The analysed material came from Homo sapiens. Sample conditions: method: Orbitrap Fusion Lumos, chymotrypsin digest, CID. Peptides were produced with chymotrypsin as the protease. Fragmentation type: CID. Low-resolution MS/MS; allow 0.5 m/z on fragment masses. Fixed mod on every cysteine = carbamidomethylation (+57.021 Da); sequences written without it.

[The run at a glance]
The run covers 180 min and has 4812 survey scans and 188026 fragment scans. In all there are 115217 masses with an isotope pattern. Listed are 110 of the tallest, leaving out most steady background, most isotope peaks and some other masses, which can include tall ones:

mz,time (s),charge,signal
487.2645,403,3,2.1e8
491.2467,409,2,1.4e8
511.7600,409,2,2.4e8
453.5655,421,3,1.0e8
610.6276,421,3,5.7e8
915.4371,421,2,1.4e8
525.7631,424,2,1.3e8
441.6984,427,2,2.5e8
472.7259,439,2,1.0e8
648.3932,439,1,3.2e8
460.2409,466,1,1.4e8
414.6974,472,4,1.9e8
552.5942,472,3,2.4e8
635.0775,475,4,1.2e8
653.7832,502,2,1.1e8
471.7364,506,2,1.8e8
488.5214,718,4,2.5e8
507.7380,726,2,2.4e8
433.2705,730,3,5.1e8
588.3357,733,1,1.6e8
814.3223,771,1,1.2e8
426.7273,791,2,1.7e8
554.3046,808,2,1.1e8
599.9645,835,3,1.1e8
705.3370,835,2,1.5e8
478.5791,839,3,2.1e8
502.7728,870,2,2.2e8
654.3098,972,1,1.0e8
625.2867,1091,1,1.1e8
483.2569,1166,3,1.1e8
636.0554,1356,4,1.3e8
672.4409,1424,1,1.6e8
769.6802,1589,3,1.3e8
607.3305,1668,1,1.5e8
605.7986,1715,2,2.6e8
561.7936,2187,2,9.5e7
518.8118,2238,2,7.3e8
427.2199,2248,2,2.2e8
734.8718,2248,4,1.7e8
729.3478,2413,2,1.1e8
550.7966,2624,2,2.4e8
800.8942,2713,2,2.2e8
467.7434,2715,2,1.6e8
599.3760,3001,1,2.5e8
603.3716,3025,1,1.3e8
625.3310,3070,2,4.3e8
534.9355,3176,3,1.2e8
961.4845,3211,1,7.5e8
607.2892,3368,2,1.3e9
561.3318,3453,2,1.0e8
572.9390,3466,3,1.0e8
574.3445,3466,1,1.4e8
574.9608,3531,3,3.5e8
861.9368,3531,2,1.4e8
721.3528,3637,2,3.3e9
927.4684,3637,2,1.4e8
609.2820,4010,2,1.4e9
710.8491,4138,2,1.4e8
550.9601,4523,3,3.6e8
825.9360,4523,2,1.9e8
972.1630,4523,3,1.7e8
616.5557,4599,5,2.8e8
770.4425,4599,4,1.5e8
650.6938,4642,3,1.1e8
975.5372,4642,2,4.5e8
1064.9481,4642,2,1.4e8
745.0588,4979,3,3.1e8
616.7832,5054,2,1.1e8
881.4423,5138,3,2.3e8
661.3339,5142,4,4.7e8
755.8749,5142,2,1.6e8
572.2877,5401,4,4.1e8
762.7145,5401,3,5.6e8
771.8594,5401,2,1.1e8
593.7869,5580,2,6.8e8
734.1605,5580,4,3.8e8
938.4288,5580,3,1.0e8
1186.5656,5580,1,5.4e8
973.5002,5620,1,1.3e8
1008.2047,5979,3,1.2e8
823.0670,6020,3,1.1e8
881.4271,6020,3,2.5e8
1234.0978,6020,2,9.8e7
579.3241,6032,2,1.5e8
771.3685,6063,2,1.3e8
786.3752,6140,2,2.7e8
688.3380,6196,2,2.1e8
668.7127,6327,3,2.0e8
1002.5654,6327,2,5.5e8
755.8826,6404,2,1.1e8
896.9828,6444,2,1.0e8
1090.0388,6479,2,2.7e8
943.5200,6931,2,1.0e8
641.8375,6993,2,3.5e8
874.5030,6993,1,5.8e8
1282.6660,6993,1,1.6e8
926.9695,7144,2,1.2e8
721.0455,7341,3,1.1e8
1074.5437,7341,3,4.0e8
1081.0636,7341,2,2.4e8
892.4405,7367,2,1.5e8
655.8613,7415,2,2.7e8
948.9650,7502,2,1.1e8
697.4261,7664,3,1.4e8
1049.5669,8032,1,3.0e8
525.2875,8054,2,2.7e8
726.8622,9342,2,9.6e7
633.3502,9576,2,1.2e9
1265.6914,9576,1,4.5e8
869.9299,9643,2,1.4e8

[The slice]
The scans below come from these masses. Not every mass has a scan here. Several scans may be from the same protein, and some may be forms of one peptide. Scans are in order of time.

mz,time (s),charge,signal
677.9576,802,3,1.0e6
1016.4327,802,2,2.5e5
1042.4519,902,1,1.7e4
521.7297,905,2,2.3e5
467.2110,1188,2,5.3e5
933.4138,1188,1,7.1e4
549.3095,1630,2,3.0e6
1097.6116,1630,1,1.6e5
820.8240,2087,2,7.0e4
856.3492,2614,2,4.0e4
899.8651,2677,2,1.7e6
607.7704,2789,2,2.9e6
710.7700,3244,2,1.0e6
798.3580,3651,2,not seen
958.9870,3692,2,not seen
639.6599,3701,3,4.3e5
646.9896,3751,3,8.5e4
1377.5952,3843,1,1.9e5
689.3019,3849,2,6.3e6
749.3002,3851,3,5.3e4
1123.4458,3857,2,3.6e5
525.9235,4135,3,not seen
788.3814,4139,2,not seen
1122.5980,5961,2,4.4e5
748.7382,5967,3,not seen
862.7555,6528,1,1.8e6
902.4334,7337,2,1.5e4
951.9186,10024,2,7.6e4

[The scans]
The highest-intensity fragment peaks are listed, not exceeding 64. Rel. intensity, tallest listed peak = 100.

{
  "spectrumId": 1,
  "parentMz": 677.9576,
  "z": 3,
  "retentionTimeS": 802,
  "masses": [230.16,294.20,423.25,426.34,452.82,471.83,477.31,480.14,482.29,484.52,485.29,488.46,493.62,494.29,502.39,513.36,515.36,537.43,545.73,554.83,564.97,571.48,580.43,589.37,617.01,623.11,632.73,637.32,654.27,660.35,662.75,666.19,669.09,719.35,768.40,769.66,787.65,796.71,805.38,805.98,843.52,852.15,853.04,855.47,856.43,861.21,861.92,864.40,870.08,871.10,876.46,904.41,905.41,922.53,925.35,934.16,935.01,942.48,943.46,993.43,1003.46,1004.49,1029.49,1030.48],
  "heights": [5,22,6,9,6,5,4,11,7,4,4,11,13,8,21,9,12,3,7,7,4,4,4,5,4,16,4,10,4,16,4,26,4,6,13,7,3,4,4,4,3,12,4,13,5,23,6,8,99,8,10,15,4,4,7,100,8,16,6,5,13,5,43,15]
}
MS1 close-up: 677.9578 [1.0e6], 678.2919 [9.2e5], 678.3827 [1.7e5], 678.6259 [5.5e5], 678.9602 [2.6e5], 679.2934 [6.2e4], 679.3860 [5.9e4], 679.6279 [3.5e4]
First choice: STKDQDNDVSSSNCAEKF (confident, 99%)
Identified fragments: y(2) = 294.20, y(3) = 423.25, b(8)++ = 452.82, y(4)-NH3 = 477.31, y(4) = 494.29, b(9)++ = 502.39, y(9)++ = 515.36, b(10)++ = 545.73, y(10)++ = 564.97, b(11)++ = 589.37, y(5)-NH3 = 637.32, y(5) = 654.27, y(6) = 768.40, b(15)++ = 805.38, y(7) = 855.47, y(7) M+1 = 856.43, b(16)++ = 870.08, a(8) = 876.46, b(8) = 904.41, b(8) M+1 = 905.41, y(16)++ = 922.53, b(17)++ = 934.16, y(8) = 942.48, y(8) M+1 = 943.46, b(9) = 1003.46, b(9) M+1 = 1004.49, y(9) = 1029.49, y(9) M+1 = 1030.48

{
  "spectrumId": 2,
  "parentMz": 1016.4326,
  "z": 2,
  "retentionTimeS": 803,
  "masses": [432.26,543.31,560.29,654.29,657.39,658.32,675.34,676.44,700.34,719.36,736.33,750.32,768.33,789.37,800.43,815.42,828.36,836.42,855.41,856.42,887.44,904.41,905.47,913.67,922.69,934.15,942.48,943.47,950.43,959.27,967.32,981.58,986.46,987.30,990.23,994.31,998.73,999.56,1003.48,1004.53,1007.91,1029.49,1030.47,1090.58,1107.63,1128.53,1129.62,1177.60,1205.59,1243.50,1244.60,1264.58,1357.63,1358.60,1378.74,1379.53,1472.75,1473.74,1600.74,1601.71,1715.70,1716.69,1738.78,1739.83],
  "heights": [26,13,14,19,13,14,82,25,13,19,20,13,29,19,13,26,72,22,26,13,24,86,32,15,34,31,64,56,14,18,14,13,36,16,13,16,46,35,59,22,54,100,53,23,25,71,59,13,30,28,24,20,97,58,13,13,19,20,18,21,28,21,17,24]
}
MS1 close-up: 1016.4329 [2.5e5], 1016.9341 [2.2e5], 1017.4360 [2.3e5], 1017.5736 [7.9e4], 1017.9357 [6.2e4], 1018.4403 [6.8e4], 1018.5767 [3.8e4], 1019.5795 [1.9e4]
The same neutral mass as scan 1, at another charge and at about the same time. Recurring here: scan 1's b(9), b(17)++, y(5), y(6), y(7), y(8), y(9) and y(16)++.
First choice: STKDQDNDVSSSNCAEKF (confident, 99%)
Identified fragments: b(4) = 432.26, b(5)-NH3 = 543.31, b(5) = 560.29, y(5) = 654.29, b(6)-H2O = 657.39, b(6)-NH3 = 658.32, b(6) = 675.34, b(6) M+1 = 676.44, y(6)-H2O = 750.32, y(6) = 768.33, b(7) = 789.37, y(7) = 855.41, y(7) M+1 = 856.42, b(8)-NH3 = 887.44, b(8) = 904.41, b(8) M+1 = 905.47, y(16)++ = 922.69, b(17)++ = 934.15, y(8) = 942.48, b(9)-NH3 = 986.46, b(9)-NH3 M+1 = 987.30, b(9) = 1003.48, b(9) M+1 = 1004.53, y(9) = 1029.49, y(9) M+1 = 1030.47, b(10) = 1090.58, y(10) = 1128.53, y(10) M+1 = 1129.62, b(11) = 1177.60, y(11) = 1243.50, y(11) M+1 = 1244.60, b(12) = 1264.58, y(12) = 1357.63, y(12) M+1 = 1358.60, b(13) = 1378.74, y(13) = 1472.75, y(13) M+1 = 1473.74, y(14) = 1600.74, y(14) M+1 = 1601.71, y(15) = 1715.70, y(15) M+1 = 1716.69, b(16) = 1738.78

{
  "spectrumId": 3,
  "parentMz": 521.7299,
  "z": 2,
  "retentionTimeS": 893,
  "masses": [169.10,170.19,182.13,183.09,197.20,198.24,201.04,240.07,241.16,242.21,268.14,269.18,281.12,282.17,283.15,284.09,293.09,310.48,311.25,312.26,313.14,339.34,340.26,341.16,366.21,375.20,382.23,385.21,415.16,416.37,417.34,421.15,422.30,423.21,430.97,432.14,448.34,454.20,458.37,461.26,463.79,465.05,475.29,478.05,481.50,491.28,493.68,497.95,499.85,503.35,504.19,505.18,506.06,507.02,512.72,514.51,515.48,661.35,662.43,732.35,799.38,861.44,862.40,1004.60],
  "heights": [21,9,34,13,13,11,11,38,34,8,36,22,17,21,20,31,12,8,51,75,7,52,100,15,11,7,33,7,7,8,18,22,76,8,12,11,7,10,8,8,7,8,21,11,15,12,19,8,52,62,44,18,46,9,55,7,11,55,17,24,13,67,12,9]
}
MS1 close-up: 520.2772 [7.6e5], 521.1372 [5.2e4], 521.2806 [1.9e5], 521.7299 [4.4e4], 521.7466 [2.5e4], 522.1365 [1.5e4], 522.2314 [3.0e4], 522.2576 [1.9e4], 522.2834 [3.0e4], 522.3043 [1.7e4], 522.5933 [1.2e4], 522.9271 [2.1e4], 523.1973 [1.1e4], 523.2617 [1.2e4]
First choice: DKSCAVAEY (confident, 99%)
Identified fragments: y(1) = 182.13, y(2) = 311.25, y(3) = 382.23, b(4) = 491.28, parent-H2O++ = 512.72, b(6) = 661.35, b(6) M+1 = 662.43, b(7) = 732.35, y(7) = 799.38, b(8) = 861.44, b(8) M+1 = 862.40

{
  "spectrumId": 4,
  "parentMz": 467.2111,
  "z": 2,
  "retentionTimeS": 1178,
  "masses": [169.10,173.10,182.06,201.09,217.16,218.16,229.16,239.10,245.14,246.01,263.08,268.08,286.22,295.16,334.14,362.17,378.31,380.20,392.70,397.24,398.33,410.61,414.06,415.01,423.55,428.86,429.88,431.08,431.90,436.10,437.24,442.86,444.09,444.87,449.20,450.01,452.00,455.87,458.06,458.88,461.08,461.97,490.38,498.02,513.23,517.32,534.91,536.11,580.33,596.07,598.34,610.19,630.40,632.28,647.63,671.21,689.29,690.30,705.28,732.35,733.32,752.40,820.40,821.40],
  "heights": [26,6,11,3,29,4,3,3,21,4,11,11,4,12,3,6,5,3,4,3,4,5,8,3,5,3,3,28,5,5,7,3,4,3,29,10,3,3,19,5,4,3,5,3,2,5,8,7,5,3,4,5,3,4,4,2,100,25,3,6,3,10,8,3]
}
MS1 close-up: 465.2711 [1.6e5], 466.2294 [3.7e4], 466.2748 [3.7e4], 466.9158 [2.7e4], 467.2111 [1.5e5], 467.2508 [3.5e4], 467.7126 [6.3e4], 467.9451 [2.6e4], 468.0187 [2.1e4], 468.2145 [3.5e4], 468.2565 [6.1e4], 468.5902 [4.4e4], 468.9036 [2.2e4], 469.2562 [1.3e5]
First choice: LMGPHESY (confident, 99%)
Identified fragments: y(1) = 182.06, a(2) = 217.16, b(2) = 245.14, y(4)++ = 268.08, y(3)-H2O = 380.20, parent-H2O++ = 458.06, y(5) = 632.28, y(6)-H2O = 671.21, y(6) = 689.29, y(6) M+1 = 690.30, b(7) = 752.40, y(7) = 820.40, y(7) M+1 = 821.40

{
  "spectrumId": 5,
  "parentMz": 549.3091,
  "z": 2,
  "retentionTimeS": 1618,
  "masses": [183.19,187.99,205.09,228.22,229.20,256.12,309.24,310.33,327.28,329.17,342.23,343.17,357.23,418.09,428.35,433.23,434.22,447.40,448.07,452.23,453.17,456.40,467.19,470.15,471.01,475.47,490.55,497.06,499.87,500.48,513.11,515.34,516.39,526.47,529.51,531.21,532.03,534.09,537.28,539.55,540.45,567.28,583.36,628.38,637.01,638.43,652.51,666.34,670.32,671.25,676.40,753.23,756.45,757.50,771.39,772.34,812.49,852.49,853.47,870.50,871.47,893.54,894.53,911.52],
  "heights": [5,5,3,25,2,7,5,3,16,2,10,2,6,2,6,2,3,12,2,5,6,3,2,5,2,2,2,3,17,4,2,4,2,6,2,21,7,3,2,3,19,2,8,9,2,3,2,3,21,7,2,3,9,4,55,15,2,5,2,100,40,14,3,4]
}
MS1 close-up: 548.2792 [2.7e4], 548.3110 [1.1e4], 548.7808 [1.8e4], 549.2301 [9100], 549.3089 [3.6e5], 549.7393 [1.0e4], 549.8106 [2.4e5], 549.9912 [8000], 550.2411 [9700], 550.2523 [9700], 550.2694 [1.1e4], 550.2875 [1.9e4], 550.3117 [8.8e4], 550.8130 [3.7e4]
First choice: VKVTSIQHW (confident, 99%)
Identified fragments: y(1) = 205.09, b(2) = 228.22, b(3)-H2O = 309.24, b(3) = 327.28, y(2) = 342.23, b(4) = 428.35, b(8)++ = 447.40, y(3)-H2O = 452.23, y(3)-NH3 = 453.17, y(3) = 470.15, y(3) M+1 = 471.01, y(8)++ = 499.87, b(5) = 515.34, parent-H2O++ = 540.45, y(4) = 583.36, b(6) = 628.38, y(5) = 670.32, y(5) M+1 = 671.25, b(7) = 756.45, b(7) M+1 = 757.50, y(6) = 771.39, y(6) M+1 = 772.34, y(7)-H2O = 852.49, y(7) = 870.50, y(7) M+1 = 871.47, b(8) = 893.54, b(8) M+1 = 894.53

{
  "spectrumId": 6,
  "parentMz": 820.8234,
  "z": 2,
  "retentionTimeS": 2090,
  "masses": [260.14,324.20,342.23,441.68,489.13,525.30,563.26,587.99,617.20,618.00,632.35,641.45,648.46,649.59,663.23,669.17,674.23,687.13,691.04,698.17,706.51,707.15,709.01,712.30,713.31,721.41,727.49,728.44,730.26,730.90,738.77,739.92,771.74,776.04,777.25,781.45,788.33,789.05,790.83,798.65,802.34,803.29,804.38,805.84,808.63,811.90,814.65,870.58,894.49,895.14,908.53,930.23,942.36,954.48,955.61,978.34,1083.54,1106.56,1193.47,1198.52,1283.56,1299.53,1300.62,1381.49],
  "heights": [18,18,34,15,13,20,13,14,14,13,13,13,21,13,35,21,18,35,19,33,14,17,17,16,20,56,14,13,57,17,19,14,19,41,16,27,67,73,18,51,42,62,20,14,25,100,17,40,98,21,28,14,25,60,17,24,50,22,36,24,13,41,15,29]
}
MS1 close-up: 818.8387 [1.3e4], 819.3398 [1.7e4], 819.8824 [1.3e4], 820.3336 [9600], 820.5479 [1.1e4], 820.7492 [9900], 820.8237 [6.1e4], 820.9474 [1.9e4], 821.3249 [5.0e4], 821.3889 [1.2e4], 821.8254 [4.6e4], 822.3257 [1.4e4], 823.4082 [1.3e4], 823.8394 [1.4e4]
First choice: CVGMSKYQEDTCY (confident, 99%)
Identified fragments: b(2) = 260.14, y(2) = 342.23, b(6) = 663.23, y(5)-H2O = 669.17, y(5) = 687.13, b(12)++ = 730.26, parent-H2O++ = 811.90, b(8) = 954.48, b(8) M+1 = 955.61, y(7) = 978.34, b(9) = 1083.54, y(8) = 1106.56, y(9) = 1193.47, b(10) = 1198.52, b(11) = 1299.53, b(11) M+1 = 1300.62, y(11) = 1381.49

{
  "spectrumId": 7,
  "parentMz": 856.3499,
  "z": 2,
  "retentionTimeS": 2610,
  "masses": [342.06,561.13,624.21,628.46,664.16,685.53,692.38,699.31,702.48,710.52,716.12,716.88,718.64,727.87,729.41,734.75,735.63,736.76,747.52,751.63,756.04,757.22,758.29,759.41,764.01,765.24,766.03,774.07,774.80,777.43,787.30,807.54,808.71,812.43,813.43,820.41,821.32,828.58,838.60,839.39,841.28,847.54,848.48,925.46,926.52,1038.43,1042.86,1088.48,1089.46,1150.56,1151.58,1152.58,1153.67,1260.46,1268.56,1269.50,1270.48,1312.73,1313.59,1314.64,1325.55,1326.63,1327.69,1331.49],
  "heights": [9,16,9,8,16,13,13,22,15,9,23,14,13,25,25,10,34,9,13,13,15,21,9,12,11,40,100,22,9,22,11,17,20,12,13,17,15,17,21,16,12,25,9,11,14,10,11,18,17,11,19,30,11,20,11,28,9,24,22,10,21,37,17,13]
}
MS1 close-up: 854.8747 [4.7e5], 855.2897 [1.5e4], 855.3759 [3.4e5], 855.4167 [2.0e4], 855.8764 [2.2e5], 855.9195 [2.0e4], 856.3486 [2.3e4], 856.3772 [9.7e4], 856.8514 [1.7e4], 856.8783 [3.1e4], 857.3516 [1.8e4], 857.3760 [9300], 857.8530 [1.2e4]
First choice: KYQEDTCYGDAGSAF (confident, 99%)
Identified fragments: y(7) = 624.21, b(5) = 664.16, b(6) = 765.24, y(8) = 787.30, parent-H2O++ = 847.54, b(7) = 925.46, b(8) = 1088.48, b(10) = 1260.46, b(11) = 1331.49

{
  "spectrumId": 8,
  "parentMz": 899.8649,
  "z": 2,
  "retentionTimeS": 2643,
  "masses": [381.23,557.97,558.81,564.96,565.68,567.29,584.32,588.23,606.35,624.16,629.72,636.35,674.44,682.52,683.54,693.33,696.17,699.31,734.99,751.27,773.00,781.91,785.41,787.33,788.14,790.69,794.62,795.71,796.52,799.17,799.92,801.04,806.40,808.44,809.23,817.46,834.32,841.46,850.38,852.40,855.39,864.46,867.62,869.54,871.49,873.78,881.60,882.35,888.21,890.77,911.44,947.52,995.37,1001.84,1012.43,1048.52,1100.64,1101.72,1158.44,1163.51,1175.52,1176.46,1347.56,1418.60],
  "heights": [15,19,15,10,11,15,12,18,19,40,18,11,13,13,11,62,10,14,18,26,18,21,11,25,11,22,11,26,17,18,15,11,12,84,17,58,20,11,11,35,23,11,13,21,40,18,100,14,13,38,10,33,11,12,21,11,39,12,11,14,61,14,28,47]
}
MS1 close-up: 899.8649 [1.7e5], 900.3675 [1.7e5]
Compared with scan 7, this peptide measures about 87.03 Da heavier. Shared peaks include scan 7's y(7) and y(8). Shifted by that mass: that scan's b(5) to 751.27 (b(6) here), b(6) to 852.40 (b(7) here), b(7) to 1012.43 (b(8) here), b(8) to 1175.52 (b(9) here), b(10) to 1347.56 (b(11) here).
First choice: SKYQEDTCYGDAGSAF (confident, 99%)
Identified fragments: y(4) = 381.23, y(6) = 567.29, y(7) = 624.16, b(5) = 636.35, b(11)++ = 674.44, b(6) = 751.27, y(8) = 787.33, y(8) M+1 = 788.14, b(15)++ = 817.46, b(7)-H2O = 834.32, b(7) = 852.40, parent-H2O++ = 890.77, y(9) = 947.52, b(8)-NH3 = 995.37, b(8) = 1012.43, y(10) = 1048.52, b(9)-NH3 = 1158.44, y(11) = 1163.51, b(9) = 1175.52, b(9) M+1 = 1176.46, b(11) = 1347.56, b(12) = 1418.60

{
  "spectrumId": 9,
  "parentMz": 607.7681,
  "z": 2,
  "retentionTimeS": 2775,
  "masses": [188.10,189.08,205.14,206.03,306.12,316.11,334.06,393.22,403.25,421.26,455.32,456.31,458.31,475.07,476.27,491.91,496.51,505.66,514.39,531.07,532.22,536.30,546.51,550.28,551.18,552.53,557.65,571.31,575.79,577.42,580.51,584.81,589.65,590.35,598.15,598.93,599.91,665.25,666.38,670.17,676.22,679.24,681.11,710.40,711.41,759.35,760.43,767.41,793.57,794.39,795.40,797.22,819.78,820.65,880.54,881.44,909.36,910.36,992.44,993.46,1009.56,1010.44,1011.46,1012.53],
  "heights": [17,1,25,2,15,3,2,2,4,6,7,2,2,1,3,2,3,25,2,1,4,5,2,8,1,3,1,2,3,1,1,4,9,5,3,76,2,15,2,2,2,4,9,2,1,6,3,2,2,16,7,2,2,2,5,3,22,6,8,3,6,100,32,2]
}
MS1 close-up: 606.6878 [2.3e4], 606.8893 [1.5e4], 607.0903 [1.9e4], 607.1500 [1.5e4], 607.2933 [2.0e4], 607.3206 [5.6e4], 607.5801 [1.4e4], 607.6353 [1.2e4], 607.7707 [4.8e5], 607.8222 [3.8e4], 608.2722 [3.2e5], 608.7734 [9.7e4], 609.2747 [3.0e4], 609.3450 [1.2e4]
First choice: AVHDLEEDTW (confident, 99%)
Identified fragments: y(1)-NH3 = 188.10, y(1) = 205.14, y(2) = 306.12, y(3)-H2O = 403.25, y(3) = 421.26, b(9)++ = 505.66, y(4)-H2O = 532.22, b(5) = 536.30, y(4) = 550.28, y(4) M+1 = 551.18, parent-H2O++ = 598.93, b(6) = 665.25, b(6) M+1 = 666.38, y(5) = 679.24, b(7) = 794.39, b(7) M+1 = 795.40, b(8) = 909.36, b(8) M+1 = 910.36, b(9)-H2O = 992.44, b(9) = 1010.44, b(9) M+1 = 1011.46

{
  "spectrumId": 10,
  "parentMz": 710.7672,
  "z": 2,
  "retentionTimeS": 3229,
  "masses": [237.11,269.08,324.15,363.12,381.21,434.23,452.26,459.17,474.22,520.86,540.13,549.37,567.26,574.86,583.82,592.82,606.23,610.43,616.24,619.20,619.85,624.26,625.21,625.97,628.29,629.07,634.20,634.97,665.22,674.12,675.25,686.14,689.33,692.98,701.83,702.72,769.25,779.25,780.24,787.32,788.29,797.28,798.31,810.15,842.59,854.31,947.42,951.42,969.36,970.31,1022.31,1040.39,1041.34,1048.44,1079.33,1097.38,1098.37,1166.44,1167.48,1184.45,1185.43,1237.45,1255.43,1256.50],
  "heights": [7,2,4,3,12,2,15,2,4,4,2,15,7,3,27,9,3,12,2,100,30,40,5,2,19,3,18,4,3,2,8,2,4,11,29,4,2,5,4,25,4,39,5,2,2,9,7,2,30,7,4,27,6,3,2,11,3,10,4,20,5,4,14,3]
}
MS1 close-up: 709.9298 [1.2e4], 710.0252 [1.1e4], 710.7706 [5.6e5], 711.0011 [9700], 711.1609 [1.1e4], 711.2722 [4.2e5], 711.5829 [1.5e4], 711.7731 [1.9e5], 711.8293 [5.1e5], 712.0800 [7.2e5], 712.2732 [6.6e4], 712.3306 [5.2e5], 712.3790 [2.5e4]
Compared with scan 7, the neutral mass is about 291.17 Da lighter. Shared peaks include that scan's y(7) and y(8). Moved by the same mass: scan 7's b(6) to 474.22 (b(4) here), b(7) to 634.20 (b(5) here), b(8) to 797.28 (b(6) here), b(10) to 969.36 (b(8) here), b(11) to 1040.39 (b(9) here).
First choice: QEDTCYGDAGSAF (confident, 99%)
Identified fragments: y(2) = 237.11, y(3) = 324.15, y(4)-H2O = 363.12, y(4) = 381.21, y(5)-H2O = 434.23, y(5) = 452.26, b(4) = 474.22, y(6) = 567.26, b(5)-H2O = 616.24, y(7) = 624.26, y(7) M+1 = 625.21, b(5) = 634.20, parent-H2O++ = 701.83, b(6)-H2O = 779.25, y(8) = 787.32, y(8) M+1 = 788.29, b(6) = 797.28, b(6) M+1 = 798.31, b(7) = 854.31, y(9) = 947.42, b(8)-H2O = 951.42, b(8) = 969.36, b(8) M+1 = 970.31, b(9)-H2O = 1022.31, b(9) = 1040.39, b(9) M+1 = 1041.34, y(10) = 1048.44, b(10)-H2O = 1079.33, b(10) = 1097.38, b(10) M+1 = 1098.37, b(11)-H2O = 1166.44, b(11) = 1184.45, b(11) M+1 = 1185.43, b(12)-H2O = 1237.45, b(12) = 1255.43, b(12) M+1 = 1256.50

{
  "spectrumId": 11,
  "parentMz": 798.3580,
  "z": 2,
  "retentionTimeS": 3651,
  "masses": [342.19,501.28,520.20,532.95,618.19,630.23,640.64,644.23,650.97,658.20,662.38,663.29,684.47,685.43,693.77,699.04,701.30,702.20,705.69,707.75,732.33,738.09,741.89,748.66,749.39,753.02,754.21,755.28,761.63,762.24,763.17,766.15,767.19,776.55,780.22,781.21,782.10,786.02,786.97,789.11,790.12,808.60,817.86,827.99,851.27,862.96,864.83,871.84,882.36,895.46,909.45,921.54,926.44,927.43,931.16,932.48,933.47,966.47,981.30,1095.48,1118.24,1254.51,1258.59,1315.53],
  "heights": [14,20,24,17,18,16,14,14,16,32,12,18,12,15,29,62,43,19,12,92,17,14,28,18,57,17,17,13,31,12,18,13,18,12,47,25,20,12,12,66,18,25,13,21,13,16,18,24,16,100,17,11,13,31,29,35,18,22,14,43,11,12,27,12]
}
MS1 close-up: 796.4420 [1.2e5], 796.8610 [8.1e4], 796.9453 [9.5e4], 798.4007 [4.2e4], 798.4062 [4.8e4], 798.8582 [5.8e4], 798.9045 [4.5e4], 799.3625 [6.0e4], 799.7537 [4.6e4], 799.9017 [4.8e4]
First choice: SFDKSCAVAEYGVY (confident, 99%)
Identified fragments: y(4) = 501.28, y(5) = 630.23, y(6) = 701.30, y(6) M+1 = 702.20, parent-H2O++ = 789.11, b(8) = 895.46, b(9) = 966.47, b(10) = 1095.48, b(11) = 1258.59, b(12) = 1315.53

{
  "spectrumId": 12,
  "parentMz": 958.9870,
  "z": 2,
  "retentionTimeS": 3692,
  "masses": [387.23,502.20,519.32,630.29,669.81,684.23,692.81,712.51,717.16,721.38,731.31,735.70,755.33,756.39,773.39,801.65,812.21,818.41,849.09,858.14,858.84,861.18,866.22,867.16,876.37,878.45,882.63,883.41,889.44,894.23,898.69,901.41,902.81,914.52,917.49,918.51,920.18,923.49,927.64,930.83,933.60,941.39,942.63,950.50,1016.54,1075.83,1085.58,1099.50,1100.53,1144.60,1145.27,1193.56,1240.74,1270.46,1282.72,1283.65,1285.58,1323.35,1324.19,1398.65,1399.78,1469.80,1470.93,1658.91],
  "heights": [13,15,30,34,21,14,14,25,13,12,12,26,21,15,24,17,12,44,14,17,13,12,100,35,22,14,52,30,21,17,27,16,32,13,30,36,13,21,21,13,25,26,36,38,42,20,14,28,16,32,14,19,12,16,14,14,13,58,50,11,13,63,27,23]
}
First choice: ADTCPEVKVVGLEGSDKL (fairly confident, 90%)
Identified fragments: y(5)-NH3 = 502.20, y(5) = 519.32, y(6)-H2O = 630.29, y(14)++ = 735.70, b(7)-H2O = 755.33, b(7) = 773.39, y(8) = 818.41, y(16)++ = 866.22, b(8) = 901.41, y(9) = 917.49, y(17)++ = 923.49, y(10) = 1016.54, b(10) = 1099.50, b(10) M+1 = 1100.53, y(11) = 1144.60, b(13) = 1398.65, y(14) = 1469.80, y(14) M+1 = 1470.93

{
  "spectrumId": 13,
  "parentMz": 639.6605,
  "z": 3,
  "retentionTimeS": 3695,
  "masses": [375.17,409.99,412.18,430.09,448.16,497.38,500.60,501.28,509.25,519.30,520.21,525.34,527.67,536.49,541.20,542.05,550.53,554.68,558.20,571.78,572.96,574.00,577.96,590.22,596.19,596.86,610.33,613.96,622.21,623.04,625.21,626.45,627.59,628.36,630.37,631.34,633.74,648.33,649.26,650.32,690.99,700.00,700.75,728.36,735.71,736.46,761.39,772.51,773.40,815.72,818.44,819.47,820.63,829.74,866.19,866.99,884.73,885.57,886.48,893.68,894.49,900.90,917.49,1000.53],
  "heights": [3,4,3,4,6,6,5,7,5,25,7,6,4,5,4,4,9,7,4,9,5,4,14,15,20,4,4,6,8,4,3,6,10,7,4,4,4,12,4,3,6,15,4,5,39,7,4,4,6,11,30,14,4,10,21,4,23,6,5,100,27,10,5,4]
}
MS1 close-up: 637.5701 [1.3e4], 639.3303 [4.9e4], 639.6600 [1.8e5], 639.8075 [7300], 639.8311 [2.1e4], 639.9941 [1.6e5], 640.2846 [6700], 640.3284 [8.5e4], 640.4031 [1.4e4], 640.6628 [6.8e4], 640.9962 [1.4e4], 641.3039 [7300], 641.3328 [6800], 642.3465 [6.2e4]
The same neutral mass as scan 12, at another charge and at about the same time. Recurring here: scan 12's b(7), y(5), y(8), y(9), y(14)++ and y(16)++.
First choice: ADTCPEVKVVGLEGSDKL (confident, 99%)
Identified fragments: y(3) = 375.17, b(4) = 448.16, y(5) = 519.30, y(5) M+1 = 520.21, b(10)++ = 550.53, y(16)+++ = 577.96, b(17)+++ = 596.19, y(12)++ = 622.21, y(6)-H2O = 630.37, y(6) = 648.33, y(6) M+1 = 649.26, b(13)++ = 700.00, y(14)++ = 735.71, y(7) = 761.39, b(7) = 773.40, y(15)++ = 815.72, y(8) = 818.44, y(8) M+1 = 819.47, b(16)++ = 829.74, y(16)++ = 866.19, b(17)-H2O++ = 884.73, b(17)++ = 893.68, y(9) = 917.49, b(9) = 1000.53

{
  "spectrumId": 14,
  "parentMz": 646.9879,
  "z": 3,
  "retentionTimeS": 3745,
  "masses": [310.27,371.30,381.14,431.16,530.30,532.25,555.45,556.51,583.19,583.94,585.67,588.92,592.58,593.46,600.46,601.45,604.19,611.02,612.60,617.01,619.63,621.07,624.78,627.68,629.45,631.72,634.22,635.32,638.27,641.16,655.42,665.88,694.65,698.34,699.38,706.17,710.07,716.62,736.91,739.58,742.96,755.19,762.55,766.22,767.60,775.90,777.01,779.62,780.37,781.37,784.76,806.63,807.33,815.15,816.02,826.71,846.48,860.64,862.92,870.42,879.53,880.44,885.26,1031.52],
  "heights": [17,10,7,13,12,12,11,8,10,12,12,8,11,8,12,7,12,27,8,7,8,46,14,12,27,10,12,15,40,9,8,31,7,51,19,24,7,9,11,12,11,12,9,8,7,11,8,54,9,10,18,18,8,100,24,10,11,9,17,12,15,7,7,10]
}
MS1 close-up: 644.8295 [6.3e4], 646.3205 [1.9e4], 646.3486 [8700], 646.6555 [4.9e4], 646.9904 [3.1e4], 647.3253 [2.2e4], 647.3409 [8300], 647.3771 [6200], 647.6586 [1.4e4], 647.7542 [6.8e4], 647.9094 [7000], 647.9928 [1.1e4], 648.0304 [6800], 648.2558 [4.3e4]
First choice: RVDLVDFEGN(deam)HQFAKY (tentative, 45%); or RVDLVDFEGNHQFAKY isolated at M+1 (doubtful, 10%); or RVDLVDFEGNHQ(deam)FAKY (doubtful, 5%); or something unlisted (tentative, 40%)
The 1 Da shift has two readings: isotope or deamidation.
Identified fragments (first sequence): y(2) = 310.27, b(3) = 371.30, y(3) = 381.14, y(10)++ = 621.07, y(5)-H2O = 638.27, parent-H2O+++ = 641.16, b(6) = 698.34, b(6) M+1 = 699.38, b(13)++ = 779.62, b(14)++ = 815.15, b(15)++ = 879.53, b(9) = 1031.52

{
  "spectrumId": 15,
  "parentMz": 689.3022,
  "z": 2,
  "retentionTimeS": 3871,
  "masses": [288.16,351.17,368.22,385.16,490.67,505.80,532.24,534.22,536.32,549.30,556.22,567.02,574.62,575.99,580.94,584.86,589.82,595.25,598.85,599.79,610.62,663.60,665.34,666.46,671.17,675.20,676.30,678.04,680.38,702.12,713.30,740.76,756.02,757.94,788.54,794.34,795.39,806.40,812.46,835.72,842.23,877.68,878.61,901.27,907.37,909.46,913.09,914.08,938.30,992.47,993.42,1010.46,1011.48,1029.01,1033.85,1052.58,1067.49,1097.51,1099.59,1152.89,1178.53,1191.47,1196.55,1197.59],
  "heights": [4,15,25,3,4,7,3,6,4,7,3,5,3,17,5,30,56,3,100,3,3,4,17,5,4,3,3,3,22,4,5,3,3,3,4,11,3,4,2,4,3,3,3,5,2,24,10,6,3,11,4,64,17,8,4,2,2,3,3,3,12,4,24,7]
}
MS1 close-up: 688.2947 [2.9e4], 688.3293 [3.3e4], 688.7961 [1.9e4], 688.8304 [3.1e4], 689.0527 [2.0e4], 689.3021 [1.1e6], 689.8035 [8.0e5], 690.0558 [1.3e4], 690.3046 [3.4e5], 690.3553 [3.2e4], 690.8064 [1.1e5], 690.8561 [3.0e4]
Relative to scan 9, the neutral mass is about 163.07 Da heavier. The peaks in common include scan 9's b(5), b(6), b(7), b(8) and b(9). Moved by the same mass: that scan's y(1) to 368.22 (y(2) here), y(4) to 713.30 (y(5) here).
First choice: AVHDLEEDTWY (confident, 99%)
Identified fragments: y(2)-NH3 = 351.17, y(2) = 368.22, b(5) = 536.32, b(10)-H2O++ = 589.82, b(10)++ = 598.85, b(6) = 665.34, b(6) M+1 = 666.46, parent-H2O++ = 680.38, y(5) = 713.30, b(7) = 794.34, b(7) M+1 = 795.39, b(8) = 909.46, b(9)-H2O = 992.47, b(9)-H2O M+1 = 993.42, b(9) = 1010.46, b(9) M+1 = 1011.48, b(10)-H2O = 1178.53, b(10) = 1196.55, b(10) M+1 = 1197.59

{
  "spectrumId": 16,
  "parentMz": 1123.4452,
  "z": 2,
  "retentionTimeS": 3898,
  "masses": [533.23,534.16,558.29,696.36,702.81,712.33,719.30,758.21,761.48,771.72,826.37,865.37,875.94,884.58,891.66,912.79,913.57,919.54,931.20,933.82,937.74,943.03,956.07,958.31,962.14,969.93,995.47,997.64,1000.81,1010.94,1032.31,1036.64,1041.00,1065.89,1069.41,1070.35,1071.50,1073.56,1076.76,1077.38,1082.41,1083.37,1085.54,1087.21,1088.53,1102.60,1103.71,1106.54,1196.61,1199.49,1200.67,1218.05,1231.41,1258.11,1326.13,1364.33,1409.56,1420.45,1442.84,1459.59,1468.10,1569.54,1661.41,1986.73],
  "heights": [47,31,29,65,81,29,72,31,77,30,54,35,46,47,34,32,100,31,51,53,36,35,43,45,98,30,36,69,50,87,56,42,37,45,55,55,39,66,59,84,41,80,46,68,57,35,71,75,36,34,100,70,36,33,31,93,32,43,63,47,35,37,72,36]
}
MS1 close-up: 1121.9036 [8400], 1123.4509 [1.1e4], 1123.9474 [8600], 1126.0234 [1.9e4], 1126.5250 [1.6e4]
First choice: CVGMSKYQEDTCYGDAGSAF (fairly confident, 90%)
Identified fragments: b(7) = 826.37, b(9) = 1083.37, y(13) = 1420.45, b(12) = 1459.59, y(18) = 1986.73

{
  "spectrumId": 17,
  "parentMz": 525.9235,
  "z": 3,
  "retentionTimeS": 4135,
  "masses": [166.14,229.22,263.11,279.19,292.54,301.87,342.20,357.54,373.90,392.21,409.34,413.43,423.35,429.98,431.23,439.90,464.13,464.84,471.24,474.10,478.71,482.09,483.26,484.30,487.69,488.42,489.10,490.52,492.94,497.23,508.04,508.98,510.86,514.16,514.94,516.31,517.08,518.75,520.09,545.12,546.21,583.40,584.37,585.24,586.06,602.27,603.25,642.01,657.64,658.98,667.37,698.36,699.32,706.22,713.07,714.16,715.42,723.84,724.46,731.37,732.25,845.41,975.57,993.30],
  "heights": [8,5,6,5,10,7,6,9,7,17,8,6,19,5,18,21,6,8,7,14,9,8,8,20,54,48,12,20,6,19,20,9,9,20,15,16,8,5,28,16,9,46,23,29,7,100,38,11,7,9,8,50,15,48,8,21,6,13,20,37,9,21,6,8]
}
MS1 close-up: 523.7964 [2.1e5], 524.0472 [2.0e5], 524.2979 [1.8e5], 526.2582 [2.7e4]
First choice: RVDLVDFEGNHQF (confident, 99%)
Identified fragments: y(1) = 166.14, y(5)++ = 301.87, b(7)++ = 423.35, y(3) = 431.23, y(7)++ = 439.90, b(8)-H2O++ = 478.71, b(4) = 484.30, b(8)++ = 487.69, y(8)++ = 497.23, b(9)++ = 516.31, parent-H2O+++ = 520.09, y(4) = 545.12, b(5) = 583.40, b(5) M+1 = 584.37, y(5)-NH3 = 585.24, y(5)-NH3 M+1 = 586.06, y(5) = 602.27, b(11)++ = 642.01, b(6) = 698.36, b(6) M+1 = 699.32, b(12)++ = 706.22, y(6) = 731.37, y(6) M+1 = 732.25, b(7) = 845.41, y(8) = 993.30

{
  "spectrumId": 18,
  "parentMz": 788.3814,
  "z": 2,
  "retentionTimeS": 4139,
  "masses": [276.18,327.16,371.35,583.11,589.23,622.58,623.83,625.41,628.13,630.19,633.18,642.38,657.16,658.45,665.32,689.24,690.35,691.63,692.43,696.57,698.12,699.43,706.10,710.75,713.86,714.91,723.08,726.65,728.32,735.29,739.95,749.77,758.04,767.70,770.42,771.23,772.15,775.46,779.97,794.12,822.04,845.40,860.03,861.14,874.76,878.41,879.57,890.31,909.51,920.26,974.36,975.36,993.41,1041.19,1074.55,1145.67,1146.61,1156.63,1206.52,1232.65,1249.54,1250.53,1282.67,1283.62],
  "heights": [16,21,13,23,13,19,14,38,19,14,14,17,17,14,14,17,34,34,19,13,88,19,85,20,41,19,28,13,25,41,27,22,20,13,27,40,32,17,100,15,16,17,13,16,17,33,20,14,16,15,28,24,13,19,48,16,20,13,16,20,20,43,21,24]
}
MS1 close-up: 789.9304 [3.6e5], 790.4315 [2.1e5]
The same neutral mass as scan 17, in a different charge state and at about the same time. Recurring here: scan 17's b(5), b(6), b(7) and y(8).
First choice: RVDLVDFEGNHQF (confident, 99%)
Identified fragments: b(5) = 583.11, b(6) = 698.12, b(7) = 845.40, y(7) = 878.41, y(7) M+1 = 879.57, b(8) = 974.36, y(8) = 993.41, b(11) = 1282.67

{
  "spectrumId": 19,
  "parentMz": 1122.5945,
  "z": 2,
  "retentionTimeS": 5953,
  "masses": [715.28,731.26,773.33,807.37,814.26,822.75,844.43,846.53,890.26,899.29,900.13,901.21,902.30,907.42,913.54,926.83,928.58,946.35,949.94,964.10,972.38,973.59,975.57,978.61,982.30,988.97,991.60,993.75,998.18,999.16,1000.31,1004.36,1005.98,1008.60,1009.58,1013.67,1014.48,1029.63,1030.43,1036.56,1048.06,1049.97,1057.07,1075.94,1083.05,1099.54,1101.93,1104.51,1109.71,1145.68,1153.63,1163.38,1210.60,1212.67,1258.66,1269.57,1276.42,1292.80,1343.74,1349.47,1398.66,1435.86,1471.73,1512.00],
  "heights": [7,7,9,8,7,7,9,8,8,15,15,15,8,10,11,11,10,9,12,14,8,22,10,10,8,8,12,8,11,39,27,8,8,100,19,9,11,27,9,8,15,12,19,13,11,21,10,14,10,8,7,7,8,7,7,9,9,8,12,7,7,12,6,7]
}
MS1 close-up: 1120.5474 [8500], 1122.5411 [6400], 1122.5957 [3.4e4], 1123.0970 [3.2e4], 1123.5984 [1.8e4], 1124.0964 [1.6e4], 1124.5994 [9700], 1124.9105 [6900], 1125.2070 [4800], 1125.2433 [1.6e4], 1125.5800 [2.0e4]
Compared with scan 13, the neutral mass is about 327.21 Da heavier. The peaks in common include that scan's b(7). Shifted by that mass, divided by the ion's charge: that scan's y(5) to 846.53 (y(8) here), y(6) to 975.57 (y(9) here), y(8) to 1145.68 (y(11) here), y(16)++ to 1029.63 (y(19)++ here).
First choice: ADTCPEVKVVGLEGSDKLTIL (confident, 99%)
Identified fragments: b(7) = 773.33, y(8) = 846.53, b(8) = 901.21, b(8) M+1 = 902.30, a(9) = 972.38, y(9) = 975.57, b(9)-H2O = 982.30, y(19)++ = 1029.63, b(10) = 1099.54, y(11) = 1145.68, b(12) = 1269.57, y(13) = 1343.74, b(13) = 1398.66, y(14) = 1471.73

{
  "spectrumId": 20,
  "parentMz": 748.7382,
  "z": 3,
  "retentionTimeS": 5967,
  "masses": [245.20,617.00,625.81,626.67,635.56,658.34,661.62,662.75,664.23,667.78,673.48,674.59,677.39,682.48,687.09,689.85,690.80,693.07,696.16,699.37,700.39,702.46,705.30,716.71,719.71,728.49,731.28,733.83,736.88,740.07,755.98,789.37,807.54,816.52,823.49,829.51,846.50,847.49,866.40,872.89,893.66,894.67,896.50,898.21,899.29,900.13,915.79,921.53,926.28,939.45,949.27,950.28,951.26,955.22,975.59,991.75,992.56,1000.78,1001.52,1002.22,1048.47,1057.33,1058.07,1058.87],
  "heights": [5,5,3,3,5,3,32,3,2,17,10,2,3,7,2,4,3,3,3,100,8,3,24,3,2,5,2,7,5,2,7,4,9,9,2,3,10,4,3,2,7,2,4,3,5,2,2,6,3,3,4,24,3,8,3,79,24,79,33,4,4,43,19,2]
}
Relative to scan 13, the neutral mass is about 327.23 Da heavier. Shared peaks include that scan's b(17)++. Moved by the same mass, divided by the ion's charge: that scan's b(17)+++ to 705.30 (b(20)+++ here), y(3) to 702.46 (y(6) here), y(5) to 846.50 (y(8) here), y(6) to 975.59 (y(9) here).
First choice: ADTCPEVKVVGLEGSDKLTIL (fairly confident, 90%)
Identified fragments: y(2) = 245.20, b(12)++ = 635.56, b(19)+++ = 667.78, y(6) = 702.46, b(20)+++ = 705.30, y(7) = 789.37, y(8) = 846.50, y(8) M+1 = 847.49, b(17)++ = 893.66, b(18)++ = 950.28, y(9) = 975.59, b(19)-H2O++ = 991.75, b(19)++ = 1000.78, b(20)++ = 1057.33

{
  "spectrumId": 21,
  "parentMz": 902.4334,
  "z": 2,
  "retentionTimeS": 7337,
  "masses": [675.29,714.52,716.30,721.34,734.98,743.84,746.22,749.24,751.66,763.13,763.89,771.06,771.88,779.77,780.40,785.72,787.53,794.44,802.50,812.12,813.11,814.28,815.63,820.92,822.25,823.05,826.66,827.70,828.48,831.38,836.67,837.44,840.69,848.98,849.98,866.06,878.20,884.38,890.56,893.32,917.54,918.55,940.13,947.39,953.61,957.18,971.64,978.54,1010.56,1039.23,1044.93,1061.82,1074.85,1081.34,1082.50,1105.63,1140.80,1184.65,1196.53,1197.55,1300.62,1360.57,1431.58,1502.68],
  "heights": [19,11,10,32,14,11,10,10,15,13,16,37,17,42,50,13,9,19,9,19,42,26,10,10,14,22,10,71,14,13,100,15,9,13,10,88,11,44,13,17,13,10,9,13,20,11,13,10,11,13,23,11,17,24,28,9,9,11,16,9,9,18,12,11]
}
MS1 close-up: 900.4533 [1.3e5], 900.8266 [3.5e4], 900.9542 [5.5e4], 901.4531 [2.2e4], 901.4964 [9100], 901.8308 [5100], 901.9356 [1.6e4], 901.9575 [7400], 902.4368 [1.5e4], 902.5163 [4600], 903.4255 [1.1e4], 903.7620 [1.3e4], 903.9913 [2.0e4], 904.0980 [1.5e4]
First choice: AVHDLEEDTWYAAGIL isolated at M+1 (fairly confident, 95%)
Identified fragments: b(14)++ = 779.77, b(7) = 794.44, b(15)++ = 836.67, b(9) = 1010.56, b(10) = 1196.53, b(10) M+1 = 1197.55

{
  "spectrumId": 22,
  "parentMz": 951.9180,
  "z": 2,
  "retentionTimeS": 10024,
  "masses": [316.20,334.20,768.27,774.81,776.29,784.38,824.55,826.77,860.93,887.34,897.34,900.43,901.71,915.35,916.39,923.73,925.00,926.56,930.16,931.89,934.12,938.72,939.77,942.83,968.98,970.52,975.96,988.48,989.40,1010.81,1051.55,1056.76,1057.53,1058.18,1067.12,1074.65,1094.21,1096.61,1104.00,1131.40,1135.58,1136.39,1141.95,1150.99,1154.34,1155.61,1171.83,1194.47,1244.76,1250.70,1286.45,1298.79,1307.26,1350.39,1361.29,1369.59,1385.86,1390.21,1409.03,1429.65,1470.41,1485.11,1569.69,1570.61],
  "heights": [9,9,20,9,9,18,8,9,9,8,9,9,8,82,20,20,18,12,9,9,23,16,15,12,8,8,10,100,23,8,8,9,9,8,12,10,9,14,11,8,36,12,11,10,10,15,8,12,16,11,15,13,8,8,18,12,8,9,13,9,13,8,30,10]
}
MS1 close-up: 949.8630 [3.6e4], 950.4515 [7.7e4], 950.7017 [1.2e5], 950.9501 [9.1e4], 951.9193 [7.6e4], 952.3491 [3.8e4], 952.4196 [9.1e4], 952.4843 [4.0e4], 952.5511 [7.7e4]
First choice: CMITDFFPEDITVEW (fairly confident, 90%)
Identified fragments: y(2) = 334.20, b(6) = 768.27, a(7) = 887.34, b(7)-H2O = 897.34, b(7) = 915.35, b(7) M+1 = 916.39, parent-H2O++ = 942.83, y(8) = 988.48, y(8) M+1 = 989.40, y(9) = 1135.58, y(9) M+1 = 1136.39, b(11) = 1369.59, b(13) = 1569.69, b(13) M+1 = 1570.61

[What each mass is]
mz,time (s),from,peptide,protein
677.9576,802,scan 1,STKDQDNDVSSSNCAEKF,FCN1
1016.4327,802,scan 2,STKDQDNDVSSSNCAEKF,FCN1
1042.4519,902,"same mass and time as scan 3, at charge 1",DKSCAVAEY,HPR (or a close relative)
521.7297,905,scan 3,DKSCAVAEY,HPR (or a close relative)
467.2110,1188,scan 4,LMGPHESY,FCN1
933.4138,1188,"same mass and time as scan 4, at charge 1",LMGPHESY,FCN1
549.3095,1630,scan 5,VKVTSIQHW,HPR
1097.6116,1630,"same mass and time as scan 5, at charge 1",VKVTSIQHW,HPR
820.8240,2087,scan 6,CVGMSKYQEDTCY,HPR
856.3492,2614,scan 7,KYQEDTCYGDAGSAF,HPR (or a close relative)
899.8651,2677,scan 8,SKYQEDTCYGDAGSAF,HPR (or a close relative)
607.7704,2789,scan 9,AVHDLEEDTW,HPR (or a close relative)
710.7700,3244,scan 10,QEDTCYGDAGSAF,HPR (or a close relative)
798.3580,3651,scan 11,SFDKSCAVAEYGVY,HPR (or a close relative)
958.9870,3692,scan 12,ADTCPEVKVVGLEGSDKL,FCN1
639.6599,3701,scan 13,ADTCPEVKVVGLEGSDKL,FCN1
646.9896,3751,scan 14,RVDLVDFEGN(deam)HQFAKY (only a guess),"FCN1, if the peptide is right"
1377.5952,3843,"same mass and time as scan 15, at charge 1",AVHDLEEDTWY,HPR (or a close relative)
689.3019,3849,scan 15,AVHDLEEDTWY,HPR (or a close relative)
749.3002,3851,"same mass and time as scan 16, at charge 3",CVGMSKYQEDTCYGDAGSAF,HPR
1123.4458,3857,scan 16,CVGMSKYQEDTCYGDAGSAF,HPR
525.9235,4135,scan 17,RVDLVDFEGNHQF,FCN1
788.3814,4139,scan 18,RVDLVDFEGNHQF,FCN1
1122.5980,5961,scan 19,ADTCPEVKVVGLEGSDKLTIL,FCN1
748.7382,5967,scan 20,ADTCPEVKVVGLEGSDKLTIL,FCN1
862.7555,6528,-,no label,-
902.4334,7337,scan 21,AVHDLEEDTWYAAGIL isolated at M+1,HPR
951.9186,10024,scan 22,CMITDFFPEDITVEW,-

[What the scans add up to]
- Scans 1, 2, 4, 12, 13, 17, 18, 19 and 20: 5 peptides of Ficolin-1 (FCN1, O00602). These scans cover residues 30-50, 205-217, 257-274 and 293-300 of its 326 residues. Scan 14 may belong here too.
- Scans 3, 5, 6, 7, 8, 9, 10, 11, 15, 16 and 21: 11 peptides of Haptoglobin-related protein (HPR, P00739). These scans cover residues 282-340 of its 348 residues. 7 of the peptides could also come from a close relative.